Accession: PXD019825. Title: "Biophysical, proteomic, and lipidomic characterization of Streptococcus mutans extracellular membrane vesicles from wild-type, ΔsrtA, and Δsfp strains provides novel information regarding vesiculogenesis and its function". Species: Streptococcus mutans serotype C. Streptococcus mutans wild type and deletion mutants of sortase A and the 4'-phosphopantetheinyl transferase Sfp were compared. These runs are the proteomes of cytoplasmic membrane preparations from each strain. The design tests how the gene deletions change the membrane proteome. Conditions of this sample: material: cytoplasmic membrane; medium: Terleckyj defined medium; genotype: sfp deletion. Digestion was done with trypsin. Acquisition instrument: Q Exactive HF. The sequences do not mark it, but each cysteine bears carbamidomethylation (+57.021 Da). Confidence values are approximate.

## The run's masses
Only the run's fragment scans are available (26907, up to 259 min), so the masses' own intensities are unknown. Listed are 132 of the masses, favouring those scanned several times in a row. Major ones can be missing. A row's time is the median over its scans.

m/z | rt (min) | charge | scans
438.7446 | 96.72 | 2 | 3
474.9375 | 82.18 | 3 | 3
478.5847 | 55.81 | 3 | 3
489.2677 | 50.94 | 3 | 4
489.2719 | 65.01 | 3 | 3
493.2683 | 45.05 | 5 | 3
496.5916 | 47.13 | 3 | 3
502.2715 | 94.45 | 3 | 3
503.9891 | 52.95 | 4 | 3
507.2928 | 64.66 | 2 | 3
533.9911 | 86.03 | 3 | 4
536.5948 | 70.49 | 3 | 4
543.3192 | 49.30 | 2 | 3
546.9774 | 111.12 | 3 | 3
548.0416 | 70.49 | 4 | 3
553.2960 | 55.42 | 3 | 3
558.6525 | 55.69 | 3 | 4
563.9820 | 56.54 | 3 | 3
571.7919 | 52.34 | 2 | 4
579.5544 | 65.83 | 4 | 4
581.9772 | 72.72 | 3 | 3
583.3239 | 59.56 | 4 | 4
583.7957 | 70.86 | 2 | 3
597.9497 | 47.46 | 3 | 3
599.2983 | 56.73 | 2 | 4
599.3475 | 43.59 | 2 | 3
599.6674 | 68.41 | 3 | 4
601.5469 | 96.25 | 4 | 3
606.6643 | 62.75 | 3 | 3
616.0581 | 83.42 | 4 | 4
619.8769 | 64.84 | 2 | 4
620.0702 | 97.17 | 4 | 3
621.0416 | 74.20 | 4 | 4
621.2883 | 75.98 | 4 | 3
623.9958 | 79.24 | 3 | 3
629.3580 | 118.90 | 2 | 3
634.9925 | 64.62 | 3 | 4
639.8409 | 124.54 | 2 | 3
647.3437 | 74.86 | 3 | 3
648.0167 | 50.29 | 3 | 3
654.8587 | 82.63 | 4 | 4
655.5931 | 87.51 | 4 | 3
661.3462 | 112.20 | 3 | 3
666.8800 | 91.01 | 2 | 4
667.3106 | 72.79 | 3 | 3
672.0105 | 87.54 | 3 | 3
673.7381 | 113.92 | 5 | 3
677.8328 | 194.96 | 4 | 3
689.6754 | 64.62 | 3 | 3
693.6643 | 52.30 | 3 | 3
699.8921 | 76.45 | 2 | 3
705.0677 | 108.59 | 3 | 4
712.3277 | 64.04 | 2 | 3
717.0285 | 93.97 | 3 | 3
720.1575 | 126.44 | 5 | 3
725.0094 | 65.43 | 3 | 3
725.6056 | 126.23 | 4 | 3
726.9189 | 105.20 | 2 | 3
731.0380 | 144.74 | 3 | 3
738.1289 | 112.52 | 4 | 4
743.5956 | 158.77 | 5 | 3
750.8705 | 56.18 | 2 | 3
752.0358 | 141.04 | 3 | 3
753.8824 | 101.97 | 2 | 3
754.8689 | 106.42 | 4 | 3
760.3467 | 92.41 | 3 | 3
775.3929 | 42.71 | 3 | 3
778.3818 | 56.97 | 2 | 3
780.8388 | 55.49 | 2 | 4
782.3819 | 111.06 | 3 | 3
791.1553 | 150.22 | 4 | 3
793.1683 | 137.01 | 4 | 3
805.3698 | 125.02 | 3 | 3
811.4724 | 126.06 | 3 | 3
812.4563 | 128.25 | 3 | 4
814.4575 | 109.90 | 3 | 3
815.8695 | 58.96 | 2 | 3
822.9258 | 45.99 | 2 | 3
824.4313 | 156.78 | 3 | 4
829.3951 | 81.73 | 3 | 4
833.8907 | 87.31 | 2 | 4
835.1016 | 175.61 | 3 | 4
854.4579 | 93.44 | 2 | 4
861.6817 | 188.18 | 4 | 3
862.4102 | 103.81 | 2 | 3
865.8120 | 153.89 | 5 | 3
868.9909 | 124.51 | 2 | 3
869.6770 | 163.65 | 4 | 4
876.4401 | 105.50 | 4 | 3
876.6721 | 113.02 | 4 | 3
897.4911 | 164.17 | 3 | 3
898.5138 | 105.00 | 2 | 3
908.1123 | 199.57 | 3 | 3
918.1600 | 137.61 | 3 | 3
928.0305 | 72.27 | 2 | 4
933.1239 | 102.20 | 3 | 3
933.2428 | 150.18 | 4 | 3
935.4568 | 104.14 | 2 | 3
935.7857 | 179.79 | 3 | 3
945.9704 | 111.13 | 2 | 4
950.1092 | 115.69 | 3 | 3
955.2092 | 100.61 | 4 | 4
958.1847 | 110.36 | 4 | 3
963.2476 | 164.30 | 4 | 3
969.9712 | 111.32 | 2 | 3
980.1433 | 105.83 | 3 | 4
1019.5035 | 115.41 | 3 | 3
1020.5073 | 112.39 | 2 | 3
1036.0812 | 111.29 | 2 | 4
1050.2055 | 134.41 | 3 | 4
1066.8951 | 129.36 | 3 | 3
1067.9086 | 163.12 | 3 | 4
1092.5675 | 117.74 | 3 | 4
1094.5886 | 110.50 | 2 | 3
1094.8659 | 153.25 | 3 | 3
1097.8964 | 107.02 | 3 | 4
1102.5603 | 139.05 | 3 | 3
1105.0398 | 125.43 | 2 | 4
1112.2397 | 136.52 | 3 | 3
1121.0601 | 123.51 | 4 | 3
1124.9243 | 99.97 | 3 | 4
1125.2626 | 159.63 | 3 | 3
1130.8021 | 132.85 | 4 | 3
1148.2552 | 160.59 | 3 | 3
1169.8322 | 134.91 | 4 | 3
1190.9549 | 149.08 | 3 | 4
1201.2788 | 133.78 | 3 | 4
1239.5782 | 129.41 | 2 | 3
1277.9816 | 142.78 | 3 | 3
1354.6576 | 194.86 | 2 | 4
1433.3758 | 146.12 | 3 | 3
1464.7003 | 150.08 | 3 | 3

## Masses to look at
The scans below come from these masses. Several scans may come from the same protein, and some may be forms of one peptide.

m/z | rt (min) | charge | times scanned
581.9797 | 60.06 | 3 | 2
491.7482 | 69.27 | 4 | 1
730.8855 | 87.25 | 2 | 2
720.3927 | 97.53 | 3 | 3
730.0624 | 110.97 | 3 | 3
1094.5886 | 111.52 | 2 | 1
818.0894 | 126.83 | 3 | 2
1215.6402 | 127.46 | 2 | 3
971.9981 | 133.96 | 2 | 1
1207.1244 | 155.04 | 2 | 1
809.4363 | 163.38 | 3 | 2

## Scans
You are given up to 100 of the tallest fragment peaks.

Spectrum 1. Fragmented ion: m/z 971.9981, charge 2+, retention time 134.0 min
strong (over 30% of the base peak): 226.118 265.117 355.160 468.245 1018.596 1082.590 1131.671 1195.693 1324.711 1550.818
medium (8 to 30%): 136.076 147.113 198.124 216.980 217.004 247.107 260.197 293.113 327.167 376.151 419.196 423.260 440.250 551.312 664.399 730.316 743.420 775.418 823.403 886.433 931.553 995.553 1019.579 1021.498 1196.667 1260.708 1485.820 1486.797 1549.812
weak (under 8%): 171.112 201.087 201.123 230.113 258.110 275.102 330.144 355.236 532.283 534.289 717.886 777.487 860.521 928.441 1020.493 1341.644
Match: EYTPQEISAM(+15.99)ILQYLK (very strong, 99%)
Protein: Chaperone protein DnaK (dnaK, O06942)
Ions assigned: Y immonium = 136.076; y1 = 147.113; internal-PQ-CO = 198.124; internal-IS = 201.123; internal-PQ = 226.118; internal-QE-CO = 230.113; internal-QE = 258.110; y2 = 260.197; a2 = 265.117; b2-H2O = 275.102; b2 = 293.113; internal-TPQ = 327.167; internal-PQE = 355.160; internal-ILQ = 355.236; b3-H2O = 376.151; internal-ISAM(+15.99) = 419.196; y3 = 423.260; internal-PQEI = 468.245; y4-NH3 = 534.289; y4 = 551.312; y5 = 664.399; y12-H2O++ = 717.886; y13-CH4SO++ = 743.420; y13++ = 775.418; y6 = 777.487; y7-CH4SO = 860.521; y8 = 995.553; y9-CH4SO = 1018.596; y9 = 1082.590; y10-CH4SO = 1131.671; y11 = 1324.711; y13-CH4SO = 1485.820; y13 = 1549.812; y13 M+1 = 1550.818

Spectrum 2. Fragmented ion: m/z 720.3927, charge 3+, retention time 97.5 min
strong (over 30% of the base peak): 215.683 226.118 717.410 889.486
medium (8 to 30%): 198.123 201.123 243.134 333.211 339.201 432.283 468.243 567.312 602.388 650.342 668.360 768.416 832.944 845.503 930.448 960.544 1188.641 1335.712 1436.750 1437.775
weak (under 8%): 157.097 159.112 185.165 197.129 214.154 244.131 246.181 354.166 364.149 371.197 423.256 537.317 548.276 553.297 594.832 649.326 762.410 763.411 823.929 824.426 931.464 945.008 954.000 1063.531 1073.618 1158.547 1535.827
Match: GVPQIEVTFDIDKN(+0.98)GIVSVK (very strong, 99%)
Protein: Chaperone protein DnaK (dnaK, O06942)
Ions assigned: b2 = 157.097; internal-VP = 197.129; internal-PQ-CO = 198.123; internal-VT = 201.123; internal-PQ = 226.118; internal-IE = 243.134; internal-DK = 244.131; y2 = 246.181; y3 = 333.211; internal-PQI = 339.201; internal-TFD = 364.149; y8++ = 423.256; y4 = 432.283; internal-PQIE = 468.243; y10++ = 537.317; internal-PQIEV = 567.312; y11++ = 594.832; y6 = 602.388; y12++ = 668.360; y7 = 717.410; y14++ = 768.416; y15-H2O++ = 823.929; y15-NH3++ = 824.426; y15++ = 832.944; y8 = 845.503; y16++ = 889.486; y17-NH3++ = 945.008; y9 = 960.544; y10 = 1073.618; y11 = 1188.641; y12 = 1335.712; y13 = 1436.750; y14 = 1535.827

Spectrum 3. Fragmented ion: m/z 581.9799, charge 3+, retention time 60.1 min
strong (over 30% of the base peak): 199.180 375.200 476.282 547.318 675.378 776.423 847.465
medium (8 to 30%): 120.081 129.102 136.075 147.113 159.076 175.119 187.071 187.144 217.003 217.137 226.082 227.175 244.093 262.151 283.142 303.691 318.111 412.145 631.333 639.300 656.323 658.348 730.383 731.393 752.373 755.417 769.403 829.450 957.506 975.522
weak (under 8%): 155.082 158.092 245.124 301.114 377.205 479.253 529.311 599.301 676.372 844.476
Match: LLENEGLQATQATISR (very strong, 99%)
Protein: a variant or close relative of Arginine repressor (argR, A0AAX1K169)
Ions assigned: y1-NH3 = 158.092; internal-EG-CO = 159.076; y1 = 175.119; internal-EG = 187.071; a2 = 199.180; internal-EN-H2O = 226.082; b2 = 227.175; internal-EN = 244.093; y2-NH3 = 245.124; y2 = 262.151; internal-NEG = 301.114; y4 = 476.282; y9-H2O++ = 479.253; y5-H2O = 529.311; y5 = 547.318; b5 = 599.301; b6-NH3 = 639.300; b6 = 656.323; y6-NH3 = 658.348; y6 = 675.378; b7 = 769.403; y7 = 776.423; y8-H2O = 829.450; y8 = 847.465; y9-H2O = 957.506; y9 = 975.522

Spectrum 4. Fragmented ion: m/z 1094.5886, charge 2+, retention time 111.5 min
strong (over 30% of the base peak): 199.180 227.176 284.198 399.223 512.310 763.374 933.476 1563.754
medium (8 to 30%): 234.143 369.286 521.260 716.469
Match: IIGIDLGTTNSAVAVLEGTESK (strong, 90%)
Protein: Chaperone protein DnaK (dnaK, O06942)
Ions assigned: a2 = 199.180; b2 = 227.176; y2 = 234.143; b3 = 284.198; internal-IGID = 399.223; b5 = 512.310; y5 = 521.260; y7 = 763.374; y9 = 933.476

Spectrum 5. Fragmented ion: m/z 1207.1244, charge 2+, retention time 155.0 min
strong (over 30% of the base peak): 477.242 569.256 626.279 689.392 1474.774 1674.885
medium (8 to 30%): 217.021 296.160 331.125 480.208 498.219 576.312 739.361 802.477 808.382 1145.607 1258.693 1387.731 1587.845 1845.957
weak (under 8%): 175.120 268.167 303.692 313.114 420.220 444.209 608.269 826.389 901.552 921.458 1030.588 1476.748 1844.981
Match: (-17.03)-QALSDAGLSLSEIDEVILVGGSTR (very strong, 99%)
Protein: Chaperone protein DnaK (dnaK, O06942)
Ions assigned: y1 = 175.120; a3 = 268.167; b3 = 296.160; internal-SDAG = 331.125; y4 = 420.220; y5 = 477.242; b5-H2O = 480.208; b5 = 498.219; b6 = 569.256; y6 = 576.312; b7-H2O = 608.269; b7 = 626.279; y7 = 689.392; b8 = 739.361; y8 = 802.477; b9-H2O = 808.382; b9 = 826.389; y9 = 901.552; b10-H2O = 921.458; y10 = 1030.588; y11 = 1145.607; y12 = 1258.693; y13 = 1387.731; y14 = 1474.774; y15 = 1587.845; y16 = 1674.885; y18 = 1844.981

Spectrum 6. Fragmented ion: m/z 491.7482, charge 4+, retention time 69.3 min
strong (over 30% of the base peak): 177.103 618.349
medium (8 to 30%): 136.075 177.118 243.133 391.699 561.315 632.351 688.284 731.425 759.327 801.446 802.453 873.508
Match: GFDTERDAAQAALDDLKK (weak, 60%)
Protein: Chaperone protein DnaK (dnaK, O06942), if the peptide is right
Ions assigned: a2 = 177.103; y5 = 618.349; y6 = 731.425; y7 = 802.453; y8 = 873.508

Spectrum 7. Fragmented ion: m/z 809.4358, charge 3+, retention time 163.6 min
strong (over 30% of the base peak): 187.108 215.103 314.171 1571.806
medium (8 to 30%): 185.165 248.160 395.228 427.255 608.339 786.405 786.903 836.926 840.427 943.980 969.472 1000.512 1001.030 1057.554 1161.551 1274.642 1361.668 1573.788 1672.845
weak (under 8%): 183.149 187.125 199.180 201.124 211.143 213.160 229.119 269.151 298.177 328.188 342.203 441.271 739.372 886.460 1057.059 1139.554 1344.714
Match: no peptide assigned

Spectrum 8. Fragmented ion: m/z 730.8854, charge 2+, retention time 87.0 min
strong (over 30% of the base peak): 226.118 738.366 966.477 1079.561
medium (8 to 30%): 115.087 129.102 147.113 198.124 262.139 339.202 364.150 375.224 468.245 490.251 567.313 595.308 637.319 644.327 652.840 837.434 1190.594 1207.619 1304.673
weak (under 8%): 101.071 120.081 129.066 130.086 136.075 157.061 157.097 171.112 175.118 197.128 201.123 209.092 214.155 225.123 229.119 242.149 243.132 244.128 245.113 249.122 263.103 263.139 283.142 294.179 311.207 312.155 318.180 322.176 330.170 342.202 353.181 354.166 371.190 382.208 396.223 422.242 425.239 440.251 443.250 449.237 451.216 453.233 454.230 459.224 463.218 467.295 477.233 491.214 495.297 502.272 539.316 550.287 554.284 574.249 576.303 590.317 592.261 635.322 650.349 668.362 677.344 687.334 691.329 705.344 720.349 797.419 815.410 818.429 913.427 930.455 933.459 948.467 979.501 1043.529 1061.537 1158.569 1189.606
Relative to scan 2, this peptide measures about 698.40 Da lighter. Shared peaks include that scan's b2. Shifted by that mass: scan 2's y9 to 262.139 (y2 here), y10 to 375.224 (y3 here), y11 to 490.251 (y4 here), y12 to 637.319 (y5 here), y13 to 738.366 (y6 here).
Match: GVPQIEVTFDIDK (very strong, 99%)
Protein: Chaperone protein DnaK (dnaK, O06942)
Ions assigned: Q immonium = 101.071; F immonium = 120.081; a2 = 129.102; y1-NH3 = 130.086; y1 = 147.113; b2 = 157.097; internal-VP = 197.128; internal-PQ-CO = 198.124; internal-VT = 201.123; internal-QI-CO = 214.155; internal-IE-H2O = 225.123; internal-PQ = 226.118; internal-EV = 229.119; internal-QI = 242.149; internal-IE = 243.132; y2-H2O = 244.128; y2-NH3 = 245.113; internal-TF = 249.122; y2 = 262.139; internal-FD = 263.103; internal-PQI = 339.202; internal-IEV = 342.202; internal-QIE-H2O = 353.181; internal-TFD = 364.150; internal-QIE = 371.190; y3 = 375.224; b4 = 382.208; internal-IEVT = 443.250; internal-VTFD = 463.218; a5 = 467.295; internal-PQIE = 468.245; internal-EVTF = 477.233; y4 = 490.251; internal-FDID = 491.214; b5 = 495.297; internal-PQIEV = 567.313; y10-H2O++ = 595.308; y5 = 637.319; y11-NH3++ = 644.327; y11++ = 652.840; internal-PQIEVT = 668.362; y6-H2O = 720.349; y6 = 738.366; y7 = 837.434; y8-H2O = 948.467; y8 = 966.477; y9 = 1079.561; y10-H2O = 1189.606; y10-NH3 = 1190.594; y10 = 1207.619; y11 = 1304.673

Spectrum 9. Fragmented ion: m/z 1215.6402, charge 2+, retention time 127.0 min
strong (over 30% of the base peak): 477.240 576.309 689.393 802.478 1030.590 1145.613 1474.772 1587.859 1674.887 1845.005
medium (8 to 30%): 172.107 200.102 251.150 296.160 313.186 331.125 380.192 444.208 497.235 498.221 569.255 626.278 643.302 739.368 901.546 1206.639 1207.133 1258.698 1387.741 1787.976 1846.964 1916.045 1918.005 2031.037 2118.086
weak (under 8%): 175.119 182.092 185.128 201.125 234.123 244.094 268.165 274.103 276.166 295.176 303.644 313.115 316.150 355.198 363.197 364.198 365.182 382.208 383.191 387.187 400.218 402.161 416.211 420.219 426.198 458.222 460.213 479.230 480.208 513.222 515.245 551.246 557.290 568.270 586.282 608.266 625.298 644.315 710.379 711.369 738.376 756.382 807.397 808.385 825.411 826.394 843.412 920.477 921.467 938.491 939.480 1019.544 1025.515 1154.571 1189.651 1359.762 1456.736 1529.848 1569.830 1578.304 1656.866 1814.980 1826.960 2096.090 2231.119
Against scan 5, this peptide measures about 17.03 Da heavier. Shared peaks include that scan's y10, y11, y12, y13, y14, y15, y16 and y18. Shifted by that mass: that scan's b3 to 313.186, b5 to 515.245, b6 to 586.282, b7 to 643.302, b8 to 756.382.
Match: QALSDAGLSLSEIDEVILVGGSTR (very strong, 99%)
Protein: Chaperone protein DnaK (dnaK, O06942)
Ions assigned: a2 = 172.107; y1 = 175.119; b2-H2O = 182.092; internal-AL = 185.128; b2 = 200.102; internal-LS = 201.125; internal-DAG = 244.094; internal-SDA = 274.103; y2 = 276.166; b3-H2O = 295.176; b3-NH3 = 296.160; b3 = 313.186; internal-LSD = 316.150; internal-SDAG = 331.125; y3 = 363.197; b4-H2O = 382.208; b4-NH3 = 383.191; internal-ALSD = 387.187; b4 = 400.218; y4 = 420.219; y5-NH3 = 460.213; y5 = 477.240; b5-H2O = 497.235; b5-NH3 = 498.221; b5 = 515.245; b6-H2O = 568.270; b6-NH3 = 569.255; y6 = 576.309; b6 = 586.282; b7-H2O = 625.298; b7-NH3 = 626.278; b7 = 643.302; y7 = 689.393; b8-H2O = 738.376; b8 = 756.382; y8 = 802.478; b9-H2O = 825.411; b9-NH3 = 826.394; b9 = 843.412; y9 = 901.546; b10-H2O = 938.491; b10-NH3 = 939.480; b11-H2O = 1025.515; y10 = 1030.590; y11 = 1145.613; b12-H2O = 1154.571; prec-H2O++ = 1206.639; prec-NH3++ = 1207.133; y12 = 1258.698; y13 = 1387.741; y14 = 1474.772; y15 = 1587.859; y16-H2O = 1656.866; y16 = 1674.887; y17 = 1787.976; y18 = 1845.005; y19 = 1916.045; y21 = 2118.086

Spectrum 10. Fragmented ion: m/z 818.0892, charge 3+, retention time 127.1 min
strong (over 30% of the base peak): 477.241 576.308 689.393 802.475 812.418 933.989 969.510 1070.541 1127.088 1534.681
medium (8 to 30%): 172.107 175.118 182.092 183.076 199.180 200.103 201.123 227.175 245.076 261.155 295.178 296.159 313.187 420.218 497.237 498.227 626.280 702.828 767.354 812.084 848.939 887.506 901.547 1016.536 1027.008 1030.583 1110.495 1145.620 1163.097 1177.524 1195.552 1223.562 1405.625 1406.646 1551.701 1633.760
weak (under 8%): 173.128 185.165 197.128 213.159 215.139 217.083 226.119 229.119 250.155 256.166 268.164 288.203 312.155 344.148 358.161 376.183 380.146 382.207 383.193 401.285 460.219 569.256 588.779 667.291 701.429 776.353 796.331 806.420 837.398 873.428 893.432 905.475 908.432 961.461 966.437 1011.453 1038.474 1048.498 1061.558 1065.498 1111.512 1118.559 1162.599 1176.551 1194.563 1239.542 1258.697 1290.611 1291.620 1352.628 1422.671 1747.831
Relative to scan 9, the neutral mass is about 21.98 Da heavier. Shared peaks include that scan's y5, y6, y7, y8, y9, y10, y11 and y12.
Match: QALSDAGLSLSEIDEVILVGGSTR and a sodium ion in place of a proton (+21.982 Da), position not fixed by the fragments (strong, 90%)
Protein: Chaperone protein DnaK (dnaK, O06942)
Ions assigned: a2 = 172.107; internal-LS-CO = 173.128; y1 = 175.118; b2-H2O = 182.092; b2-NH3 = 183.076; internal-VI-CO = 185.165; internal-IL-CO = 199.180; b2 = 200.103; internal-LS = 201.123; internal-VI = 213.159; internal-DE-CO = 217.083; internal-IL = 227.175; internal-ID = 229.119; internal-DE = 245.076; b3-H2O = 295.178; b3-NH3 = 296.159; b3 = 313.187; internal-IDE = 358.161; b4-H2O = 382.207; b4-NH3 = 383.193; y4 = 420.218; y5-NH3 = 460.219; y5 = 477.241; b5-H2O = 497.237; b6-NH3 = 569.256; y6 = 576.308; b7-NH3 = 626.280; y7 = 689.393; y8 = 802.475; prec-H2O+++ = 812.084; prec-NH3+++ = 812.418; y16++ = 848.939; y9 = 901.547; y17++ = 905.475; y18++ = 933.989; y19++ = 969.510; y20++ = 1027.008; y10 = 1030.583; y21++ = 1070.541; y22-NH3++ = 1118.559; y22++ = 1127.088; y11 = 1145.620; y23++ = 1162.599; y23++ M+1 = 1163.097; b12-H2O = 1176.551; b12-NH3 = 1177.524; b12 = 1194.563; y12 = 1258.697; b13-NH3 = 1290.611; b13-NH3 M+1 = 1291.620; b14-NH3 = 1405.625; b14 = 1422.671; b15-NH3 = 1534.681; b15 = 1551.701; b16-NH3 = 1633.760

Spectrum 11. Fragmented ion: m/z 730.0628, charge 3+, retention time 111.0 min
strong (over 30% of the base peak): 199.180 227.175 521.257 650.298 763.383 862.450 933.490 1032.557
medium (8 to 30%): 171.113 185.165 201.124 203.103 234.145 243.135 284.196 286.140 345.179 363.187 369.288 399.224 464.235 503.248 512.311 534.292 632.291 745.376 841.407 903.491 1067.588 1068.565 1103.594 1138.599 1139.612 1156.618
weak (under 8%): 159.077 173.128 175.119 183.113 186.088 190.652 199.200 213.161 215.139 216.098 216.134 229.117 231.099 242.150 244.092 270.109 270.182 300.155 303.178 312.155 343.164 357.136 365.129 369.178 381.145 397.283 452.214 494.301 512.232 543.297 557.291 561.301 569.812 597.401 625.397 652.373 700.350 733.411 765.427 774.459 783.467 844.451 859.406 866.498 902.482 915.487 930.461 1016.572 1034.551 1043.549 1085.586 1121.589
The same neutral mass as scan 4, at another charge. Recurring here: that scan's b2, b3, b5, y2, y5, y7 and y9.
Match: IIGIDLGTTNSAVAVLEGTESK (very strong, 99%)
Protein: Chaperone protein DnaK (dnaK, O06942)
Ions assigned: internal-GT = 159.077; internal-IG = 171.113; internal-VL-CO = 185.165; a2 = 199.180; internal-ID-CO = 201.124; internal-TT = 203.103; internal-VL = 213.161; internal-LE-CO = 215.139; internal-TN = 216.098; y2-H2O = 216.134; b2 = 227.175; internal-ID = 229.117; internal-TE = 231.099; y2 = 234.145; internal-AVA = 242.150; internal-LE = 243.135; internal-VAV = 270.182; b3 = 284.196; internal-GID = 286.140; internal-LEG = 300.155; y3-H2O = 345.179; y3 = 363.187; a4 = 369.288; b4 = 397.283; internal-IGID = 399.224; y4 = 464.235; b5-H2O = 494.301; y5-H2O = 503.248; b5 = 512.311; y5 = 521.257; y11-H2O++ = 543.297; a6 = 597.401; b6 = 625.397; y6-H2O = 632.291; y6 = 650.298; y7-H2O = 745.376; y7 = 763.383; b8 = 783.467; y8-H2O = 844.451; y8 = 862.450; b9-H2O = 866.498; y9-H2O = 915.487; y9 = 933.490; y10 = 1032.557; b11-H2O = 1067.588; b11-NH3 = 1068.565; b11 = 1085.586; y11 = 1103.594; b12-H2O = 1138.599; b12 = 1156.618

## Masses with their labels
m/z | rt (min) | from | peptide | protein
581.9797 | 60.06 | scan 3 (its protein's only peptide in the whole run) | LLENEGLQATQATISR | a variant or close relative of argR (rests on one peptide)
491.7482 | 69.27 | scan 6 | GFDTERDAAQAALDDLKK (uncertain) | dnaK, if the peptide is right
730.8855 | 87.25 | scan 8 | GVPQIEVTFDIDK | dnaK
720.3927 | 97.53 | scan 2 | GVPQIEVTFDIDKN(+0.98)GIVSVK | dnaK
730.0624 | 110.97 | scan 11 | IIGIDLGTTNSAVAVLEGTESK | dnaK
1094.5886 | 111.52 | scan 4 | IIGIDLGTTNSAVAVLEGTESK | dnaK
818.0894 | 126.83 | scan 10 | QALSDAGLSLSEIDEVILVGGSTR with a sodium ion in place of a proton (+21.982 Da); the site is not settled | dnaK
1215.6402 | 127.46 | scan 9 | QALSDAGLSLSEIDEVILVGGSTR | dnaK
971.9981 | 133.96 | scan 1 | EYTPQEISAM(+15.99)ILQYLK | dnaK
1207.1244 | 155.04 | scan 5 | (-17.03)-QALSDAGLSLSEIDEVILVGGSTR | dnaK
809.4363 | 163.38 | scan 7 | unlabelled | -

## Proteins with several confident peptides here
- Scans 1, 2, 4, 5, 8, 9, 10 and 11: 5 peptides of Chaperone protein DnaK (dnaK, O06942). These scans cover residues 4-25, 83-98, 292-315 and 438-457 of its 612 residues. Scan 6 may belong here too.